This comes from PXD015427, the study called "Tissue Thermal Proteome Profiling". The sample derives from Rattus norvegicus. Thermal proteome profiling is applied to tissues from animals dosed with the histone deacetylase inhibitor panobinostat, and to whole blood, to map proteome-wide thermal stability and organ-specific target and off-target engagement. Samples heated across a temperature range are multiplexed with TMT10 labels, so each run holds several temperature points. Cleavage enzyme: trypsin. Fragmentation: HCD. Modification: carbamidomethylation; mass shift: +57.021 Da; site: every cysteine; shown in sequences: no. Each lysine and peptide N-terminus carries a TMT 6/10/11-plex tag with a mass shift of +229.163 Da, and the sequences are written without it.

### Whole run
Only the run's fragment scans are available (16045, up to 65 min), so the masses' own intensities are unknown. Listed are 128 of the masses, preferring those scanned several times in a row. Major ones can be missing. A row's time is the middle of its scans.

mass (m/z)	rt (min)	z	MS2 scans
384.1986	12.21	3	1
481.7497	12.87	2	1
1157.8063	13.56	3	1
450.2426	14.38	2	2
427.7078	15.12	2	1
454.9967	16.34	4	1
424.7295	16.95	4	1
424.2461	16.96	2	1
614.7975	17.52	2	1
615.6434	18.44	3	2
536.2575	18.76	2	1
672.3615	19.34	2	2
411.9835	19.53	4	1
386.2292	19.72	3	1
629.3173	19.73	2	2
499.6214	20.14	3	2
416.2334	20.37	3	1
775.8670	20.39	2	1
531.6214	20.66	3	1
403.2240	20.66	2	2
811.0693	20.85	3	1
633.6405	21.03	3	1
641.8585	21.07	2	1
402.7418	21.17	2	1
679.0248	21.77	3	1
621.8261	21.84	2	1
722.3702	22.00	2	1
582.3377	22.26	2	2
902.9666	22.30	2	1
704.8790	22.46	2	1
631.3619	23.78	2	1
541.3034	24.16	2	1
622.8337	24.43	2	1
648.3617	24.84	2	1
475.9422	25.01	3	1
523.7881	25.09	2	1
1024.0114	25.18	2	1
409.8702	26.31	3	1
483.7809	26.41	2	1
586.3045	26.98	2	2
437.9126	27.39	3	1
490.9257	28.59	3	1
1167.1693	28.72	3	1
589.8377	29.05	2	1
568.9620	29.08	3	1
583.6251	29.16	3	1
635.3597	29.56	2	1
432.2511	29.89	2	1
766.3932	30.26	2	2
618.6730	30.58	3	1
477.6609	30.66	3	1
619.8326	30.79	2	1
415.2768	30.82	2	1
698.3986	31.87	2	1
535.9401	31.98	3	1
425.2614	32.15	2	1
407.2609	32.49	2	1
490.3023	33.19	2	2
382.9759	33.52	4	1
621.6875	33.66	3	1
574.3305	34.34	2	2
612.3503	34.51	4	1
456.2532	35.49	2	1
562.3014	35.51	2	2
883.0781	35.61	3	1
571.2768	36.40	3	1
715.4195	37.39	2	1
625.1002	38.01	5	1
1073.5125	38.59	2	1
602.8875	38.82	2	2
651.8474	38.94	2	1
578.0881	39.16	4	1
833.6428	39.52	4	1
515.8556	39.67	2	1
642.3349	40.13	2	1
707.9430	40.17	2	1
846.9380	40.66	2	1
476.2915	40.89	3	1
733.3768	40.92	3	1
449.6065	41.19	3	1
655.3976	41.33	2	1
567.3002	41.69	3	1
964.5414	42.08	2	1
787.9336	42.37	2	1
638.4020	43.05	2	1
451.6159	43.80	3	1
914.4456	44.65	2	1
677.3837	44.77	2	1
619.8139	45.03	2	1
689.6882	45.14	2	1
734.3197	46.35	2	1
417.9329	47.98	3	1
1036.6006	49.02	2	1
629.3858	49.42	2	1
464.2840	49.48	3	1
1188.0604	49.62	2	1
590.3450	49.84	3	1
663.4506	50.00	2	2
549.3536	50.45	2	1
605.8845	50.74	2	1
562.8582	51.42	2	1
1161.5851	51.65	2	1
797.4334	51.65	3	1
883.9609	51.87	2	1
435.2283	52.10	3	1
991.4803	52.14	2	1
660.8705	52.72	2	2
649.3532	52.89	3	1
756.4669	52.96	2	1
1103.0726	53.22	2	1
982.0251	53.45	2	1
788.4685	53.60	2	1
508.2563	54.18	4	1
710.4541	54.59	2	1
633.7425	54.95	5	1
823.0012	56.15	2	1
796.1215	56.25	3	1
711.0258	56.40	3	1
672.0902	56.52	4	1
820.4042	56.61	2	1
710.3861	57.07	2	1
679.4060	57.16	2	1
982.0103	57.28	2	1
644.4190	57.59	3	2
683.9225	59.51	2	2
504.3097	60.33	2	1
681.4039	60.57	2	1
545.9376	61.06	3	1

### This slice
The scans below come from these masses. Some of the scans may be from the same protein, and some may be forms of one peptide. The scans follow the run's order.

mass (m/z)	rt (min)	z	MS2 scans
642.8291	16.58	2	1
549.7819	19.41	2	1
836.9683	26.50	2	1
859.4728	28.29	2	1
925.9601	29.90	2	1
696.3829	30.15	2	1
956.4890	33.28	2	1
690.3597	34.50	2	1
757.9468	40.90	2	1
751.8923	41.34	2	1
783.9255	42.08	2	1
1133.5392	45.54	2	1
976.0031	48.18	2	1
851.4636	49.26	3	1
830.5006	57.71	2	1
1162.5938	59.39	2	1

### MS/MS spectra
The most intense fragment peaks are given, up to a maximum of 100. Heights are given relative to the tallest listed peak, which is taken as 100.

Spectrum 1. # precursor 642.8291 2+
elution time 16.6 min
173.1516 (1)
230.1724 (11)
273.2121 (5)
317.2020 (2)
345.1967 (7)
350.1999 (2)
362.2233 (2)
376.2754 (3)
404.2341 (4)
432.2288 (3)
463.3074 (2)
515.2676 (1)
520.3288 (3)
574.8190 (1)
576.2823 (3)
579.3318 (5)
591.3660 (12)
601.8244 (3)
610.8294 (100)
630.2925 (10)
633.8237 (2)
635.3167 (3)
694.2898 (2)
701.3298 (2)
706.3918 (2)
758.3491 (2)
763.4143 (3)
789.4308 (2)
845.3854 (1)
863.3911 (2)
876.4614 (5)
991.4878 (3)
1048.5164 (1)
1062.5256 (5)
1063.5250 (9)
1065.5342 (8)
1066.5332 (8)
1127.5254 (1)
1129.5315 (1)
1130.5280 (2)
Proposed sequence: DSM(ox)DAGSK
Posterior probability: 99%
Protein: Protein FAM136A (Fam136a, B0BN94)
Annotation:
ion	m/z
whole tag	230.1724
a1	317.2020
b1	345.1967
y1	376.2754
a2	404.2341
b2	432.2288
y2	463.3074
b3-CH4SO	515.2676
y3	520.3288
y4	591.3660
precursor-CH4SO 2+	610.8294
b4-CH4SO	630.2925
precursor-H2O 2+	633.8237
b4	694.2898
b5-CH4SO	701.3298
y5	706.3918
b6-CH4SO	758.3491
y6-CH4SO	789.4308
b7-CH4SO	845.3854
y7-CH4SO	876.4614

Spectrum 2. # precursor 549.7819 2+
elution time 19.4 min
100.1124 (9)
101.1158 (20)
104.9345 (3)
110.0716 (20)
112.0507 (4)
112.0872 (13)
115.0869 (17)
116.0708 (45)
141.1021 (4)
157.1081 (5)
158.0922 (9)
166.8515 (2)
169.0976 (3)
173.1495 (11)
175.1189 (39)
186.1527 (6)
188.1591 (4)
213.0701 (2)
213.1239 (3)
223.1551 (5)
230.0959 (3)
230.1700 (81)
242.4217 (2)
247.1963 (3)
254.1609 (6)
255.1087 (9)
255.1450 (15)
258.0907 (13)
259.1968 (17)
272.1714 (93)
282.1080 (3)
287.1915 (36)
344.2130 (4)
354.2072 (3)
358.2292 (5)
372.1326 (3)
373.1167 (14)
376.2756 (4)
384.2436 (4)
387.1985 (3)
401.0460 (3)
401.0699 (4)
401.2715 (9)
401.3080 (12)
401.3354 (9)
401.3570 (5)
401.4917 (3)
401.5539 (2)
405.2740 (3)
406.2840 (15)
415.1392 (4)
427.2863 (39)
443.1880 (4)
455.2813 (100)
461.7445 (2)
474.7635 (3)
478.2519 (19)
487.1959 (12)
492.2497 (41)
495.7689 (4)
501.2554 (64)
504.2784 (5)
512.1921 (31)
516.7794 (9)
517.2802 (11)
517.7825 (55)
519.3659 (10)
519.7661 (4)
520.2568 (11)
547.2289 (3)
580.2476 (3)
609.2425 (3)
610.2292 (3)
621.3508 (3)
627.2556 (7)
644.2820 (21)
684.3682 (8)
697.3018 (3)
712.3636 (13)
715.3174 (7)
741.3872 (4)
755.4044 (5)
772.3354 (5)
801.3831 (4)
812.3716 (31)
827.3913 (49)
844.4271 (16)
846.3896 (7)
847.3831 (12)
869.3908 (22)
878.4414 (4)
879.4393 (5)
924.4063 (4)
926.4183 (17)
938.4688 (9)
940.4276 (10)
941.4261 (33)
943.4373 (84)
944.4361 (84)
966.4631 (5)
Proposed sequence: GPAPCDRP
Posterior probability: 99%
Protein: Docking protein 3 (Dok3, B2RYG7)
Annotation:
ion	m/z
immonium R-NH3	112.0872
y1	116.0708
whole tag	230.1700
y2-H2O	254.1609
y2-NH3	255.1450
a1	259.1968
y2	272.1714
b1	287.1915
int. PCD	373.1167
b2	384.2436
y3	387.1985
a3	427.2863
b3	455.2813
b7 2+	492.2497
y4	547.2289
y5-NH3	627.2556
y5	644.2820
a5	684.3682
y6-H2O	697.3018
b5	712.3636
y6	715.3174
y7	812.3716
b6	827.3913
b7-NH3	966.4631

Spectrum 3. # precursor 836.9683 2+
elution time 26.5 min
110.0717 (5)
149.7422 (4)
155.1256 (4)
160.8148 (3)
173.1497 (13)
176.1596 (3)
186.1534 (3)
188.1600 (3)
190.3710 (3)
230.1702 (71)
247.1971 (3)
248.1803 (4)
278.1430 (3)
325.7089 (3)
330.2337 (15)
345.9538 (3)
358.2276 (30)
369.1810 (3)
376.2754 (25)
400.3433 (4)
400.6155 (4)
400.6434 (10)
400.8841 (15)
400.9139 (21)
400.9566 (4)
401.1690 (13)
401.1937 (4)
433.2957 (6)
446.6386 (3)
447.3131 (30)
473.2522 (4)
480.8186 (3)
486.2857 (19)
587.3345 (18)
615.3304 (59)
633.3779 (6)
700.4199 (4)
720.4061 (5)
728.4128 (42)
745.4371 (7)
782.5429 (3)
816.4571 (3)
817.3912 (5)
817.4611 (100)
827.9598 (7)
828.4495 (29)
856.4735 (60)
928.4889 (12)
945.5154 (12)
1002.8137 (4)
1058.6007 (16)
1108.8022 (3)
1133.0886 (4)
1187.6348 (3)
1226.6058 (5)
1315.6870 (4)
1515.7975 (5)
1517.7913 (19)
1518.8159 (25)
Proposed sequence: QQELQPSGEAK
Posterior probability: 99%
Protein: Dystonin (Dst, A0A8I5ZQD4)
Annotation:
ion	m/z
whole tag	230.1702
a1	330.2337
b1	358.2276
y1	376.2754
y2	447.3131
b2	486.2857
a3	587.3345
b3	615.3304
y4	633.3779
a4	700.4199
y5	720.4061
b4	728.4128
y6	817.4611
precursor-H2O 2+	827.9598
precursor-NH3 2+	828.4495
b5	856.4735
y7-NH3	928.4889
y7	945.5154
y8	1058.6007
y9	1187.6348
b9	1226.6058
y10	1315.6870

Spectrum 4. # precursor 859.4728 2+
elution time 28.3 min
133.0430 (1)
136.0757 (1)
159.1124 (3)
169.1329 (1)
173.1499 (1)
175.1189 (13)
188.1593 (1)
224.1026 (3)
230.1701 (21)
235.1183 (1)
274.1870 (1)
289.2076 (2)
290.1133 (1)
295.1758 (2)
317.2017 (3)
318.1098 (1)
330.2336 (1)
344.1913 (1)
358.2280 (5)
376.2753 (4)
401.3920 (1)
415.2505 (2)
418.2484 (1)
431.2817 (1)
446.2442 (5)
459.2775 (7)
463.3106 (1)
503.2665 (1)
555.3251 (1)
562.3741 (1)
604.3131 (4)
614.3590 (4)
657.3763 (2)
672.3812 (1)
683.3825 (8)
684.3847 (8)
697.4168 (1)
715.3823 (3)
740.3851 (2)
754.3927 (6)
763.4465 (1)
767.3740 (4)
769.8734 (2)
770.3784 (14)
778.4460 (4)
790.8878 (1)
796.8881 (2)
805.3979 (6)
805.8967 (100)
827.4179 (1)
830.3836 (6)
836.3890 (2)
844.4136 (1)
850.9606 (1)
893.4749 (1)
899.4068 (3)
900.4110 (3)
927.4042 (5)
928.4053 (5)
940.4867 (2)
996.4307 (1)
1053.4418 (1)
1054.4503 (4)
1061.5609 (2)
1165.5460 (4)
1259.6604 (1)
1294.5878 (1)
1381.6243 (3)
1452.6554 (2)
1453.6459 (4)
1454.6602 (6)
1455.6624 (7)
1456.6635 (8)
Proposed sequence: QTPTPADSESVK
Posterior probability: 90%
Protein: Dystonin (Dst, A0A8I5ZQD4)
Annotation:
ion	m/z
whole tag	230.1701
a1	330.2336
b1	358.2280
y1	376.2753
a2	431.2817
b2	459.2775
y3	562.3741
b4	657.3763
y5	778.4460
precursor-NH3 2+	850.9606
y6	893.4749
b7	940.4867
y8	1061.5609
y10	1259.6604

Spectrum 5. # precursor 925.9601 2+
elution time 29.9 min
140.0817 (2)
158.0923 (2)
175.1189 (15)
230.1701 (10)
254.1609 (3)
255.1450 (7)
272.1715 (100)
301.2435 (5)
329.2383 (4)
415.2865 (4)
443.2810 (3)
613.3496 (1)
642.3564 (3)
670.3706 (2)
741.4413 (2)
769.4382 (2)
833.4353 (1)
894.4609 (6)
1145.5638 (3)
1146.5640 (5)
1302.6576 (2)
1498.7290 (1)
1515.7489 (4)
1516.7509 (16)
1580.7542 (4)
Proposed sequence: VNM(ox)SGVSSSN(deam)GVVDPR
Posterior probability: 85%
Protein: Ubiquitin conjugating enzyme E2 V1 (Ube2v1l1, A0ABK0LZ33)
Annotation:
ion	m/z
y1-NH3	158.0923
y1	175.1189
whole tag	230.1701
y2-H2O	254.1609
y2-NH3	255.1450
y2	272.1715
a1	301.2435
b1	329.2383
a2	415.2865
b2	443.2810
b4-CH4SO	613.3496
y6	642.3564
b5-CH4SO	670.3706
b6-CH4SO	769.4382
b6	833.4353
b10-CH4SO	1145.5638
b14-CH4SO	1515.7489

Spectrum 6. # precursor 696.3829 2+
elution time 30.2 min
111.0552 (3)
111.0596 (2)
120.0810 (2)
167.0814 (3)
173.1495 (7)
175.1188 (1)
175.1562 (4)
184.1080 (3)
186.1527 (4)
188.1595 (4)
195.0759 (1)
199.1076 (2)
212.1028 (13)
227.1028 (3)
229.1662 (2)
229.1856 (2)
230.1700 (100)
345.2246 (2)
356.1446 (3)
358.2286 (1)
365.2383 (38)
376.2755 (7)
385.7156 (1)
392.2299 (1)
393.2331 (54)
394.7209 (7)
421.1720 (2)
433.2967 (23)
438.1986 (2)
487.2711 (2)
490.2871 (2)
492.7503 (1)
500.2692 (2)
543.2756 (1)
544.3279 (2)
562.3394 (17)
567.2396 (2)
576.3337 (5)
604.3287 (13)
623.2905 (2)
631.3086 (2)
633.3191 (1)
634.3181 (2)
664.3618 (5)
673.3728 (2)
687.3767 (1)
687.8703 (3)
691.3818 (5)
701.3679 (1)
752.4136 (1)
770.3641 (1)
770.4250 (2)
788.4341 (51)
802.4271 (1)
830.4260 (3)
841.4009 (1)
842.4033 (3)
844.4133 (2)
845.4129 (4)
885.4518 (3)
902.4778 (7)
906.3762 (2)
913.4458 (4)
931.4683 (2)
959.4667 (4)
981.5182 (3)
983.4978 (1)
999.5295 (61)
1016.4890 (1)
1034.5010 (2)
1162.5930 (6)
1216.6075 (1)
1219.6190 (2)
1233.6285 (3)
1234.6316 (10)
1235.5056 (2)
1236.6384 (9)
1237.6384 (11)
Proposed sequence: YPNPEEGK
Posterior probability: 99%
Protein: Phosphoglucomutase 2 (Pgm2, F7FLB2)
Annotation:
ion	m/z
int. PN-CO	184.1080
int. PE-CO	199.1076
int. PN	212.1028
int. PE	227.1028
whole tag	230.1700
int. PEE	356.1446
a1	365.2383
y1	376.2755
y5-H2O 2+	385.7156
b1	393.2331
y5 2+	394.7209
y2	433.2967
int. PNPE	438.1986
b2	490.2871
y7 2+	500.2692
y3-H2O	544.3279
y3	562.3394
int. PNPEE	567.2396
a3	576.3337
b3	604.3287
y4-H2O	673.3728
precursor-H2O 2+	687.3767
precursor-NH3 2+	687.8703
y4	691.3818
y5-H2O	770.4250
y5	788.4341
a5	802.4271
b5	830.4260
y6-NH3	885.4518
y6	902.4778
a6	931.4683
b6	959.4667
y7-H2O	981.5182
y7	999.5295
b7	1016.4890

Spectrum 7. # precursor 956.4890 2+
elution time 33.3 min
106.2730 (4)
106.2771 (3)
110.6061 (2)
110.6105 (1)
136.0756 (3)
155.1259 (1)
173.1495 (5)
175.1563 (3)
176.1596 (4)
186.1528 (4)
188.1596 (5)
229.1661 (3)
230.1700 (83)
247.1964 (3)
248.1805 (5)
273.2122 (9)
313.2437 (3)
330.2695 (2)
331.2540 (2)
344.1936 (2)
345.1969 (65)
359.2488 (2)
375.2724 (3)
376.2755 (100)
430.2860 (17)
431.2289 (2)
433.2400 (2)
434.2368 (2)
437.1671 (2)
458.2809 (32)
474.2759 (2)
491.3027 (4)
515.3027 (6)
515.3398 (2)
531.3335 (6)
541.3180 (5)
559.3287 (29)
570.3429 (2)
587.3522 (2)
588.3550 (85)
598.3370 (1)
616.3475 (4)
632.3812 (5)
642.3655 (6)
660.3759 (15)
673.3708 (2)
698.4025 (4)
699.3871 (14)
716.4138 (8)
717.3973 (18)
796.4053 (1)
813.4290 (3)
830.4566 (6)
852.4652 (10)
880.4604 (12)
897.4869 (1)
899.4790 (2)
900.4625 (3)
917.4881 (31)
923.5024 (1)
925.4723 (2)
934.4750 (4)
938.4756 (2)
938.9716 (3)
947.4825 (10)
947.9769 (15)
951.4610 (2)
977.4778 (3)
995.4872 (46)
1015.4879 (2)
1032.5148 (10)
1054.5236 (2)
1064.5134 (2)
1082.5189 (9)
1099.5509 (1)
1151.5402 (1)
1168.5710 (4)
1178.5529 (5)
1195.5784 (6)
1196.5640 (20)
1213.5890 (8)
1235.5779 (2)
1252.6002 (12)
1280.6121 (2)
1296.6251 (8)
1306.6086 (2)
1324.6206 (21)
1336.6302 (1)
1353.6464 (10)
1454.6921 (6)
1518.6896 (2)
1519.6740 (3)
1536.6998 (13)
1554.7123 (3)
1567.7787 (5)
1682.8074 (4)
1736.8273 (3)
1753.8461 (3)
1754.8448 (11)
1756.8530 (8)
Proposed sequence: DLTTGYDSNQPDK
Posterior probability: 99%
Protein: Phosphoglucomutase 2 (Pgm2, F7FLB2)
Annotation:
ion	m/z
immonium Y	136.0756
whole tag	230.1700
b1	345.1969
y1-NH3	359.2488
y1	376.2755
a2	430.2860
int. TGYD	437.1671
b2	458.2809
y2-NH3	474.2759
y2	491.3027
a3	531.3335
b3-H2O	541.3180
b3	559.3287
y3-H2O	570.3429
y3	588.3550
a4	632.3812
b4-H2O	642.3655
b4	660.3759
y4-H2O	698.4025
b5-H2O	699.3871
y4	716.4138
b5	717.3973
y5-NH3	813.4290
y5	830.4566
a6	852.4652
b6	880.4604
y6-H2O	899.4790
y6-NH3	900.4625
y6	917.4881
precursor-H2O 2+	947.4825
precursor-NH3 2+	947.9769
b7-H2O	977.4778
b7	995.4872
y7-NH3	1015.4879
y7	1032.5148
a8	1054.5236
b8-H2O	1064.5134
b8	1082.5189
a9	1168.5710
b9-H2O	1178.5529
y8	1195.5784
b9	1196.5640
y9-NH3	1235.5779
y9	1252.6002
a10	1296.6251
b10-H2O	1306.6086
b10	1324.6206
y10-NH3	1336.6302
y10	1353.6464
y11	1454.6921
b12-H2O	1518.6896
b12-NH3	1519.6740
b12	1536.6998
y12	1567.7787

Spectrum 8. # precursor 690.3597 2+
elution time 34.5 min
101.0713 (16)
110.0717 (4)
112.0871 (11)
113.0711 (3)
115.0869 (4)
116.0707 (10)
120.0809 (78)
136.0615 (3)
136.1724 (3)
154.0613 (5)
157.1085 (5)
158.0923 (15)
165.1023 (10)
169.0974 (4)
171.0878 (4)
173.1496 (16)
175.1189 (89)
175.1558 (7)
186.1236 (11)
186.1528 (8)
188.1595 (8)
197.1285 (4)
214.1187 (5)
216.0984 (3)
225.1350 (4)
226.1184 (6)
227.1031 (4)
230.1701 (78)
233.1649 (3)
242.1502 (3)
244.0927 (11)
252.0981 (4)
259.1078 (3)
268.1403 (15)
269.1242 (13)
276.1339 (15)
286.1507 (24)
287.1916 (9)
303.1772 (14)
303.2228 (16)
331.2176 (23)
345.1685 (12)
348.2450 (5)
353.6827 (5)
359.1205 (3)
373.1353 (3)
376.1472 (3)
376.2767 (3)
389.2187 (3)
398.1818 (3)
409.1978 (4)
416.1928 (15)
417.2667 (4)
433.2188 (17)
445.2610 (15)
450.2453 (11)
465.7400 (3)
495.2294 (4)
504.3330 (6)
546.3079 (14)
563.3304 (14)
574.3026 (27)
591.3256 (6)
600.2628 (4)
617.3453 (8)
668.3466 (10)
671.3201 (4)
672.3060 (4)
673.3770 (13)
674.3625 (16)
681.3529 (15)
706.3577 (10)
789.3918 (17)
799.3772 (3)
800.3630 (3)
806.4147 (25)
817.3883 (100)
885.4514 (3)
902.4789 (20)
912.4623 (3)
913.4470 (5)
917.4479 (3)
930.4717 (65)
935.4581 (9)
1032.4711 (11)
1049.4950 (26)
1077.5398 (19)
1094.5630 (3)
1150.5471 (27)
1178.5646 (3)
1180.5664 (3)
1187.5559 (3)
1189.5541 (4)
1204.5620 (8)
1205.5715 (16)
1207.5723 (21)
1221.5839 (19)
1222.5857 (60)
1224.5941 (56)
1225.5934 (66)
Proposed sequence: TNEDQLFQR
Posterior probability: 99%
Protein: Calcium homeostasis modulator protein 2 (Calhm2, Q5RJQ8)
Annotation:
ion	m/z
immonium Q	101.0713
immonium R-NH3	112.0871
immonium F	120.0809
y1-H2O	157.1085
y1-NH3	158.0923
y1	175.1189
int. NE-CO	216.0984
whole tag	230.1701
int. QL	242.1502
int. NE	244.0927
int. FQ	276.1339
y2-NH3	286.1507
y2	303.1772
a1	303.2228
b1	331.2176
int. NED	359.1205
int. EDQ	373.1353
int. QLF	389.2187
a2	417.2667
y3-NH3	433.2188
b2	445.2610
y3	450.2453
a3	546.3079
y4	563.3304
b3	574.3026
b4-H2O	671.3201
b4-NH3	672.3060
y5-NH3	674.3625
precursor-H2O 2+	681.3529
y6-NH3	789.3918
b5-H2O	799.3772
b5-NH3	800.3630
y6	806.4147
b5	817.3883
a6	902.4789
b6-H2O	912.4623
b6-NH3	913.4470
y7-H2O	917.4479
b6	930.4717
y7	935.4581
y8-NH3	1032.4711
y8	1049.4950
b7	1077.5398

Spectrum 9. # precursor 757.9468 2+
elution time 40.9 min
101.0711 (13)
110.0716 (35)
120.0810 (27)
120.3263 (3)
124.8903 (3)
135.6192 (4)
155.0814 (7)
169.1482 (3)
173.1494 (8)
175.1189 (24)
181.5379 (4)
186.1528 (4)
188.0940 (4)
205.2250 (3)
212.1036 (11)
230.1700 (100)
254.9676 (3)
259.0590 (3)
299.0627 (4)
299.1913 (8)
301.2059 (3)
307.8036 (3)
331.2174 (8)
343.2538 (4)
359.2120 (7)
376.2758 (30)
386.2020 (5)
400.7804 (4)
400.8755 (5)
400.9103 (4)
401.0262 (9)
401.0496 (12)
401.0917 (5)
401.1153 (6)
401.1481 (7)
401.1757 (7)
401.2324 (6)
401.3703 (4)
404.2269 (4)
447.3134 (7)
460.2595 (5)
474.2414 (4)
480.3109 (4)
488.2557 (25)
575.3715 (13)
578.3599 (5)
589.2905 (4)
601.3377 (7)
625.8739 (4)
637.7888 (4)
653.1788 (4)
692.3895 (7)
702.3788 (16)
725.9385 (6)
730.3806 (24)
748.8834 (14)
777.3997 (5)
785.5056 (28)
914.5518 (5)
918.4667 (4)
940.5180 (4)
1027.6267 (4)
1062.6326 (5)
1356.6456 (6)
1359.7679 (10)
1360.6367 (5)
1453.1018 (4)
Proposed sequence: EEIEPLQAK
Posterior probability: 99%
Protein: Dystonin (Dst, A0A8I5ZQD4)
Annotation:
ion	m/z
immonium Q	101.0711
whole tag	230.1700
a1	331.2174
b1	359.2120
y1	376.2758
y2	447.3134
a2	460.2595
b2	488.2557
y3	575.3715
b3	601.3377
b4	730.3806
y5	785.5056
y6	914.5518
b6	940.5180
y7	1027.6267

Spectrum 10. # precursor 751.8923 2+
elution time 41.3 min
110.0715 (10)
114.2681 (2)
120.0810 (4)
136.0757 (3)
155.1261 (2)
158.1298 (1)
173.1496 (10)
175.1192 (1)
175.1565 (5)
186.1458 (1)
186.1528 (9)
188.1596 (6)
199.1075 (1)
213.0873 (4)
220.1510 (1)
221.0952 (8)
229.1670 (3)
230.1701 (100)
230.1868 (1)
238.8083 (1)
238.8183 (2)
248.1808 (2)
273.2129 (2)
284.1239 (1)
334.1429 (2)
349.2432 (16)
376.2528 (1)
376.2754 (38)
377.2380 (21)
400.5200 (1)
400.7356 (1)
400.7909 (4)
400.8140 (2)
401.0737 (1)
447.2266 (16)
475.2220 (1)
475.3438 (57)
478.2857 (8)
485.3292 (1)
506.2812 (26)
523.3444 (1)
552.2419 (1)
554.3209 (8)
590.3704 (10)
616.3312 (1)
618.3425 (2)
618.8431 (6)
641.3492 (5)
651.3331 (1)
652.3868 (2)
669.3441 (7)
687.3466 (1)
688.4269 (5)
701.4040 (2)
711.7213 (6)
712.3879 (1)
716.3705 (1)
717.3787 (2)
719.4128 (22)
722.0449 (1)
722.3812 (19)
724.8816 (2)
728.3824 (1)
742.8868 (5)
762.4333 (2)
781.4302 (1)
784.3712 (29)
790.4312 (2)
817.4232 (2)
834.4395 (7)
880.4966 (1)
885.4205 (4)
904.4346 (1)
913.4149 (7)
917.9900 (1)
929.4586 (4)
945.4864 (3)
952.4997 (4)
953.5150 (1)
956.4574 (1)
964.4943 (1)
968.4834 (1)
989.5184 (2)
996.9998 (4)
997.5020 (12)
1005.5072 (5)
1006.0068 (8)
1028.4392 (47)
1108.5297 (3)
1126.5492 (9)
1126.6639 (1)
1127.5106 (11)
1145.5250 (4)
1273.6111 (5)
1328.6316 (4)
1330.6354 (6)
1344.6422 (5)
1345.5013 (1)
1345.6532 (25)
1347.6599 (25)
Proposed sequence: FEYDEDVK
Posterior probability: 99%
Protein: Ubiquitin carboxyl-terminal hydrolase (Usp5, A6ILL7)
Annotation:
ion	m/z
immonium F	120.0810
immonium Y	136.0757
whole tag	230.1701
a1	349.2432
y1	376.2754
b1	377.2380
y2	475.3438
a2	478.2857
b2	506.2812
y3	590.3704
a3	641.3492
b3-H2O	651.3331
b3	669.3441
y4-H2O	701.4040
y4	719.4128
precursor-H2O 2+	742.8868
b4	784.3712
y5	834.4395
a5	885.4205
b5	913.4149
y6	997.5020
b6	1028.4392
y7-H2O	1108.5297
y7	1126.5492
b7	1127.5106

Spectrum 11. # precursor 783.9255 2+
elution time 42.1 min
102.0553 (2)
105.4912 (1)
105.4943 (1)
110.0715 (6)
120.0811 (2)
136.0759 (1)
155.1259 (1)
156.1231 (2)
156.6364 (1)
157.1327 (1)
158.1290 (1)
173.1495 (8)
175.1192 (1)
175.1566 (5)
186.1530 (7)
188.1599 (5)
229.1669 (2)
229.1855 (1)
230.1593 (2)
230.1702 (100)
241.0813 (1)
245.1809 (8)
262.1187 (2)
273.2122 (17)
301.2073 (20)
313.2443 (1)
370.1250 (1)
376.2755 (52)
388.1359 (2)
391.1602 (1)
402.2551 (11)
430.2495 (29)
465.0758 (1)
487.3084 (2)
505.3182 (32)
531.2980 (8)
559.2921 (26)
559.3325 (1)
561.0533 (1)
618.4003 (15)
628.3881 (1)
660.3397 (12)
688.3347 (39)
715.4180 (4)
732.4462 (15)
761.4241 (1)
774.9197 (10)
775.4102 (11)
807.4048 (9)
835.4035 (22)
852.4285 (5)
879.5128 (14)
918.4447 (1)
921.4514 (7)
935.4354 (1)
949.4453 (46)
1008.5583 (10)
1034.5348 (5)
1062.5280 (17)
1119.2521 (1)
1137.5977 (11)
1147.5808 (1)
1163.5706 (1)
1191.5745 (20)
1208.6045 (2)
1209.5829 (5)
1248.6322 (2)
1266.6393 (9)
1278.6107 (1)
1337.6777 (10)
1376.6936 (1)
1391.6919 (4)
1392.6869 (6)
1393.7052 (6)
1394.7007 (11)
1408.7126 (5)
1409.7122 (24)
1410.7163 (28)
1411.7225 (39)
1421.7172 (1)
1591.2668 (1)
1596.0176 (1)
Proposed sequence: AEEEFNIEK
Posterior probability: 99%
Protein: V-type proton ATPase subunit E 1 (Atp6v1e1, Q6PCU2)
Annotation:
ion	m/z
immonium E	102.0553
immonium F	120.0811
whole tag	230.1702
int. FN	262.1187
a1	273.2122
b1	301.2073
int. EEE-H2O	370.1250
y1	376.2755
int. EEE	388.1359
int. EFN	391.1602
a2	402.2551
b2	430.2495
y2-H2O	487.3084
y2	505.3182
a3	531.2980
b3	559.2921
y3	618.4003
a4	660.3397
b4	688.3347
y4-NH3	715.4180
y4	732.4462
precursor-H2O 2+	774.9197
precursor-NH3 2+	775.4102
a5	807.4048
b5	835.4035
y5	879.5128
a6	921.4514
b6	949.4453
y6	1008.5583
a7	1034.5348
b7	1062.5280
y7	1137.5977
a8	1163.5706
b8	1191.5745
y8-H2O	1248.6322
y8	1266.6393

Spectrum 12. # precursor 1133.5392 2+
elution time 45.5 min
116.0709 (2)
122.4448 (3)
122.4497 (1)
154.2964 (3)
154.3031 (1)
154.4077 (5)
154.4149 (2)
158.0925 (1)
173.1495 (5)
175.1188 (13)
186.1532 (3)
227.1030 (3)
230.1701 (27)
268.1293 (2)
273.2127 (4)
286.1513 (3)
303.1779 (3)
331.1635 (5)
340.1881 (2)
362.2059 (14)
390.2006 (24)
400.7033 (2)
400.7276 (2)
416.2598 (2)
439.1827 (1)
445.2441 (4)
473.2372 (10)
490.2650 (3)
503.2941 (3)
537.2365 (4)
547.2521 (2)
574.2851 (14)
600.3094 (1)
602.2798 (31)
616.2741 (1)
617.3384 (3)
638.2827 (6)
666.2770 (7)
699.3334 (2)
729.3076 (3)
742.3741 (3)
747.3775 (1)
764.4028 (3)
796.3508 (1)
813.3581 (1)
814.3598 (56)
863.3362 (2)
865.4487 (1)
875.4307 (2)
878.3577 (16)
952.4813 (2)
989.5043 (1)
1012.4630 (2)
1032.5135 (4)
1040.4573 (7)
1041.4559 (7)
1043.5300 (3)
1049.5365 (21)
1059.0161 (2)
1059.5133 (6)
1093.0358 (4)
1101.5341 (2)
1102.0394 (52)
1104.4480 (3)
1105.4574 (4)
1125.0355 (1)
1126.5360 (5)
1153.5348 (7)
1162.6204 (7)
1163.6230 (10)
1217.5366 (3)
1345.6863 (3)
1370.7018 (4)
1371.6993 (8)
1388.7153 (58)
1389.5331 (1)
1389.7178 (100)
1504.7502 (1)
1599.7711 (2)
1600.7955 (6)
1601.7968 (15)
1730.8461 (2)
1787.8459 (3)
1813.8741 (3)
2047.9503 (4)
Proposed sequence: CM(ox)EPDPEIPSTFNSLQR
Posterior probability: 99%
Protein: ADP-ribosylhydrolase ARH3 (Adprs, F7FP45)
Annotation:
ion	m/z
y1-NH3	158.0925
y1	175.1188
whole tag	230.1701
y2-NH3	286.1513
y2	303.1779
int. PEI	340.1881
a1	362.2059
b1	390.2006
y3	416.2598
int. EPDP	439.1827
b2-CH4SO	473.2372
y4	503.2941
b2	537.2365
int. PSTFN	547.2521
y5-NH3	600.3094
b3-CH4SO	602.2798
y5	617.3384
a3	638.2827
b3	666.2770
b4-CH4SO	699.3334
y6-NH3	747.3775
y6	764.4028
b5-CH4SO	814.3598
y7	865.4487
b5	878.3577
y8	952.4813
y9-NH3	1032.5135
b7-CH4SO	1040.4573
b7-CH4SO iso1	1041.4559
y9	1049.5365
precursor-CH4SO 2+	1101.5341
b7	1104.4480
b7 iso1	1105.4574
b8-CH4SO	1153.5348
y10	1162.6204
y10 iso1	1163.6230
b8	1217.5366
y12-H2O	1370.7018
y12-NH3	1371.6993
y12	1388.7153
y14	1600.7955

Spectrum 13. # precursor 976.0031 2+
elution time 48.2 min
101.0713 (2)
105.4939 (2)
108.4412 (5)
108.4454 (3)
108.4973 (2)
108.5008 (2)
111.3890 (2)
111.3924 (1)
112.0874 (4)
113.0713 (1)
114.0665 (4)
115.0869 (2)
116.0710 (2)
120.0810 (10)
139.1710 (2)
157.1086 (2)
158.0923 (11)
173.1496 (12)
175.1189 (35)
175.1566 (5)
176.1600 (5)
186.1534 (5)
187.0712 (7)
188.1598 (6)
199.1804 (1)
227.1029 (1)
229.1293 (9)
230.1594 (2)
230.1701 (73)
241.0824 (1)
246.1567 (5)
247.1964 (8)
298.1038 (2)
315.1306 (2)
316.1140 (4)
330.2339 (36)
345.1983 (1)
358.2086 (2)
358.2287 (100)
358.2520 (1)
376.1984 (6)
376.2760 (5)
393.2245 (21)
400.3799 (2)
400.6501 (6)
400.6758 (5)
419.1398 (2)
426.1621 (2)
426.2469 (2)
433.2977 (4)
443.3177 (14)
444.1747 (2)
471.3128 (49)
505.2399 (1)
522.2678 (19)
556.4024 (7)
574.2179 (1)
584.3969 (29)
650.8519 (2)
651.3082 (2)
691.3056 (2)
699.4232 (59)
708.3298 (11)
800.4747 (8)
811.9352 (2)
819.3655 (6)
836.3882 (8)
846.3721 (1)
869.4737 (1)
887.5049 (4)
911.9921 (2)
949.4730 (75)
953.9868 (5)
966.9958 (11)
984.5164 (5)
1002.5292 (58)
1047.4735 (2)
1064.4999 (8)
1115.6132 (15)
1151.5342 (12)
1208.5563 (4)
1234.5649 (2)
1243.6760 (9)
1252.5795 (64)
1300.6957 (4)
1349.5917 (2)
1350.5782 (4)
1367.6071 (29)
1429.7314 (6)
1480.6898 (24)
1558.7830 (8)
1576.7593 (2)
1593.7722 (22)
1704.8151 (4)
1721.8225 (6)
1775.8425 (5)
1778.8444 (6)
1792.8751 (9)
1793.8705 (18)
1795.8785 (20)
Proposed sequence: QLLDTSDIQGEEFAR
Posterior probability: 99%
Protein: Receptor-interacting serine/threonine-protein kinase 2 (Ripk2, A6IIB5)
Annotation:
ion	m/z
immonium Q	101.0713
immonium R-NH3	112.0874
immonium F	120.0810
y1-H2O	157.1086
y1-NH3	158.0923
y1	175.1189
int. GE	187.0712
y2-NH3	229.1293
whole tag	230.1701
y2	246.1567
int. GEE-H2O	298.1038
int. QGE	315.1306
int. GEE	316.1140
a1	330.2339
b1	358.2287
y3-NH3	376.1984
y3	393.2245
int. DTSD	419.1398
a2	443.3177
int. QGEE	444.1747
b2	471.3128
y4-NH3	505.2399
y4	522.2678
a3	556.4024
b3	584.3969
y5	651.3082
y6-NH3	691.3056
b4	699.4232
y6	708.3298
b5	800.4747
y7-NH3	819.3655
y7	836.3882
b6	887.5049
y8	949.4730
precursor-H2O 2+	966.9958
b7-H2O	984.5164
b7	1002.5292
y9-NH3	1047.4735
y9	1064.4999
b8	1115.6132
y10	1151.5342
y11-H2O	1234.5649
b9	1243.6760
y11	1252.5795
b10	1300.6957
y12-H2O	1349.5917
y12-NH3	1350.5782
y12	1367.6071
b11	1429.7314
y13	1480.6898
b12	1558.7830
y14-NH3	1576.7593
y14	1593.7722

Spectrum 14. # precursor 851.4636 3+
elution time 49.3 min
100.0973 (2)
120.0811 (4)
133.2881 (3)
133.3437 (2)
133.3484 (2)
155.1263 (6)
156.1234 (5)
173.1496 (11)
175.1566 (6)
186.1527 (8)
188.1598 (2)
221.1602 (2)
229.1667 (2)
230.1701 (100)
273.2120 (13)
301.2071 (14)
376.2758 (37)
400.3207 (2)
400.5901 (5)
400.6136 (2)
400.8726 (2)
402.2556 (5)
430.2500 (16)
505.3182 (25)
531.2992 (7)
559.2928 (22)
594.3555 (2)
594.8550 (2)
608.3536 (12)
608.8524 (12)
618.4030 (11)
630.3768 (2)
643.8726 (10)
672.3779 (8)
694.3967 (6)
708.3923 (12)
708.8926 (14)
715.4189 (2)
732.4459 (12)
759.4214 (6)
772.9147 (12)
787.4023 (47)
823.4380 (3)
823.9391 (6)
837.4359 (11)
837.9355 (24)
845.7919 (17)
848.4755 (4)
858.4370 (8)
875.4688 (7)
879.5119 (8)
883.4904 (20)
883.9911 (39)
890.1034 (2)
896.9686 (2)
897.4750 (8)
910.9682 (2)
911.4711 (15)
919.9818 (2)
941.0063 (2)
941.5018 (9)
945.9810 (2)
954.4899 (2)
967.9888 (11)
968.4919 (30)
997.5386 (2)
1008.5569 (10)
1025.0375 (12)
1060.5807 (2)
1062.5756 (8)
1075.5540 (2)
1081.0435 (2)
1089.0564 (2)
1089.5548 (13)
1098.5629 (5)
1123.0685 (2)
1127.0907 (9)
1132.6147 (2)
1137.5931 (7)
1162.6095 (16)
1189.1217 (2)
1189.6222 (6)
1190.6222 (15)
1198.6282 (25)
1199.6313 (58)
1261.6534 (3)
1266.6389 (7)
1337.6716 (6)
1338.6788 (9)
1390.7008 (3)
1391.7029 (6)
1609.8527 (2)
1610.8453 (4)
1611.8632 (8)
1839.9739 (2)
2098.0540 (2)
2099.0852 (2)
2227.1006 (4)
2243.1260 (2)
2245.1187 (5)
Compared with scan 11, the neutral mass is about 985.53 Da heavier. Shared peaks include that scan's y1, y2, y3, y4, y5, y6, y7 and y8.
Proposed sequence: AEEIDAKAEEEFNIEK
Posterior probability: 99%
Protein: V-type proton ATPase subunit E 1 (Atp6v1e1, Q6PCU2)
Annotation:
ion	m/z
immonium F	120.0811
whole tag	230.1701
a1	273.2120
b1	301.2071
y1	376.2758
a2	402.2556
b2	430.2500
y2	505.3182
a3	531.2992
b3	559.2928
b7 2+	608.3536
b7 2+ iso1	608.8524
y3	618.4030
b8 2+	643.8726
b4	672.3779
b9 2+	708.3923
b9 2+ iso1	708.8926
y4-NH3	715.4189
y4	732.4459
b10 2+	772.9147
b5	787.4023
b11 2+	837.4359
precursor-NH3 3+	845.7919
b6	858.4370
y5	879.5119
y11 2+	883.4904
y11 2+ iso1	883.9911
b12 2+	910.9682
y12 2+	941.0063
b13 2+	967.9888
y13 2+	997.5386
y6	1008.5569
b15 2+	1089.0564
y7	1137.5931
y8	1266.6389
y9	1337.6716
y9 iso1	1338.6788

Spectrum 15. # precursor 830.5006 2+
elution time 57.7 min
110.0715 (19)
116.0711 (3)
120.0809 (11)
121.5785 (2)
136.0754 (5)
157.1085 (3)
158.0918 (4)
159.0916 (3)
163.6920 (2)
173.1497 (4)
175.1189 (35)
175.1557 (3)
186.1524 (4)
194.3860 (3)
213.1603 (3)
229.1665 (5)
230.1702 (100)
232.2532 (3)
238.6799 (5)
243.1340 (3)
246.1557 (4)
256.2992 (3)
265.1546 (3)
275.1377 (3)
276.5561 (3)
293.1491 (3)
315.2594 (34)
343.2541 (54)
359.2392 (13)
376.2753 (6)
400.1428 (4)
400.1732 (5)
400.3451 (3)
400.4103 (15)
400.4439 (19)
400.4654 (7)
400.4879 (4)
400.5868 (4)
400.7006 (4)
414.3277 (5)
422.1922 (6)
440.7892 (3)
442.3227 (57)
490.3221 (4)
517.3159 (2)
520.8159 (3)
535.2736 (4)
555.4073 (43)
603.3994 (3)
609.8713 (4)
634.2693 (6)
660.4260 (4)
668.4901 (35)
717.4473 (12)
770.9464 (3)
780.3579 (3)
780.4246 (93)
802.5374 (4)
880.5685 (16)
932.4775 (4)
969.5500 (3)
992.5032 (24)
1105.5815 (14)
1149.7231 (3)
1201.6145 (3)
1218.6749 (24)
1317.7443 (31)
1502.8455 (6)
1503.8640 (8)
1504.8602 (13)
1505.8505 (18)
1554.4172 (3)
Proposed sequence: unidentified

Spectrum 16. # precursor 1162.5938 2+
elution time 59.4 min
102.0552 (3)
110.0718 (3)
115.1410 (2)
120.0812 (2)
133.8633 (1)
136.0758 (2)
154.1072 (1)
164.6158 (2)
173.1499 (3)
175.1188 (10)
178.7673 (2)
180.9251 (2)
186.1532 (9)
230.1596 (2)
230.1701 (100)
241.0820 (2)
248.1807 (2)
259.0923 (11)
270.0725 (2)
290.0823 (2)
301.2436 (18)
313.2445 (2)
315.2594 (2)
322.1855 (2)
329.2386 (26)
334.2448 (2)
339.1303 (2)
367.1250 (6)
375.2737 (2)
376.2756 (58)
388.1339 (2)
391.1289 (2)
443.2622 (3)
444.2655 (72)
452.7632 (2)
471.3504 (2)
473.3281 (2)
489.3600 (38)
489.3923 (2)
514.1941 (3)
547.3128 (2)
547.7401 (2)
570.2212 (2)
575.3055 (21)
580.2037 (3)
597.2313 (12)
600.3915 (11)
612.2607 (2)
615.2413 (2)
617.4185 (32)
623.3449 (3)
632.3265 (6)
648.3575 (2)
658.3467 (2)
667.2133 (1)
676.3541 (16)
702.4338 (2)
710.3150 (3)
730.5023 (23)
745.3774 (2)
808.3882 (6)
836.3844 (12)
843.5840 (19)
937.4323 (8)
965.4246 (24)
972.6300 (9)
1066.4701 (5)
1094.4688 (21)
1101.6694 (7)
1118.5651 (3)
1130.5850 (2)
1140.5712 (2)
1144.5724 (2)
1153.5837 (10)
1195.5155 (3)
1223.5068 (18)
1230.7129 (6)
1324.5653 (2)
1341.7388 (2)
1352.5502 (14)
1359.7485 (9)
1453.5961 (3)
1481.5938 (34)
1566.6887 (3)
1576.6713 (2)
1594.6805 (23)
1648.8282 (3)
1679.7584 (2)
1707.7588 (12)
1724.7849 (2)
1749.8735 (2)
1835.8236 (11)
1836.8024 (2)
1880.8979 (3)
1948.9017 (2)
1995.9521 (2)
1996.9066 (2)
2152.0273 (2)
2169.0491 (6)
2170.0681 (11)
Proposed sequence: VDMTCEEEEELLQLK
Posterior probability: 99%
Protein: Peptidyl-prolyl cis-trans isomerase FKBP8 (Fkbp8, Q3B7U9)
Annotation:
ion	m/z
immonium E	102.0552
whole tag	230.1701
int. EE-H2O	241.0820
int. EE	259.0923
int. CE	290.0823
a1	301.2436
b1	329.2386
y1	376.2756
int. EEE	388.1339
int. TCE	391.1289
b2	444.2655
y2-H2O	471.3504
y2	489.3600
a3	547.3128
b3	575.3055
y3-NH3	600.3915
y3	617.4185
a4	648.3575
b4-H2O	658.3467
b4	676.3541
y4	730.5023
a5	808.3882
b5	836.3844
y5	843.5840
a6	937.4323
b6	965.4246
y6	972.6300
a7	1066.4701
b7	1094.4688
y7	1101.6694
precursor-H2O 2+	1153.5837
a8	1195.5155
b8	1223.5068
y8	1230.7129
a9	1324.5653
y9-H2O	1341.7388
b9	1352.5502
y9	1359.7485
a10	1453.5961
b10	1481.5938
a11	1566.6887
b11-H2O	1576.6713
b11	1594.6805
y11	1648.8282
a12	1679.7584
b12	1707.7588
y12	1749.8735
b13	1835.8236
b14	1948.9017
y14	1995.9521

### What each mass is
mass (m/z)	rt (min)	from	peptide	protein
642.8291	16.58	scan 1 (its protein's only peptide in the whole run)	DSM(ox)DAGSK	Fam136a (rests on one peptide)
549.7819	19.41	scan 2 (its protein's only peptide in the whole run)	GPAPCDRP	Dok3 (rests on one peptide)
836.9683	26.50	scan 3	QQELQPSGEAK	Dst
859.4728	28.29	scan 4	QTPTPADSESVK	Dst
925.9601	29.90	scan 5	VNM(ox)SGVSSSN(deam)GVVDPR	Ube2v1l1
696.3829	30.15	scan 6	YPNPEEGK	Pgm2
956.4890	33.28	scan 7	DLTTGYDSNQPDK	Pgm2
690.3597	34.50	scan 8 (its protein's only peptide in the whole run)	TNEDQLFQR	Calhm2 (rests on one peptide)
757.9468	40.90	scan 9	EEIEPLQAK	Dst
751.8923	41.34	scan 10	FEYDEDVK	Usp5
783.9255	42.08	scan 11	AEEEFNIEK	Atp6v1e1
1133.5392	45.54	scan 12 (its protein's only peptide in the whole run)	CM(ox)EPDPEIPSTFNSLQR	Adprs (rests on one peptide)
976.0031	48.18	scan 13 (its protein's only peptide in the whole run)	QLLDTSDIQGEEFAR	Ripk2 (rests on one peptide)
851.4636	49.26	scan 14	AEEIDAKAEEEFNIEK	Atp6v1e1
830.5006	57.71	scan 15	unassigned	-
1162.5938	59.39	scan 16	VDMTCEEEEELLQLK	Fkbp8

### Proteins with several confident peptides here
- Scans 3, 4 and 9: 3 peptides of Dystonin (Dst, A0A8I5ZQD4). These scans cover residues 1712-1722, 4634-4645 and 5423-5431 of its 7701 residues.
- Scans 6 and 7: 2 peptides of Phosphoglucomutase 2 (Pgm2, F7FLB2). These scans cover residues 324-331 and 551-563 of its 643 residues.
- Scans 11 and 14: 2 peptides of V-type proton ATPase subunit E 1 (Atp6v1e1, Q6PCU2). These scans cover residues 27-42 of its 226 residues.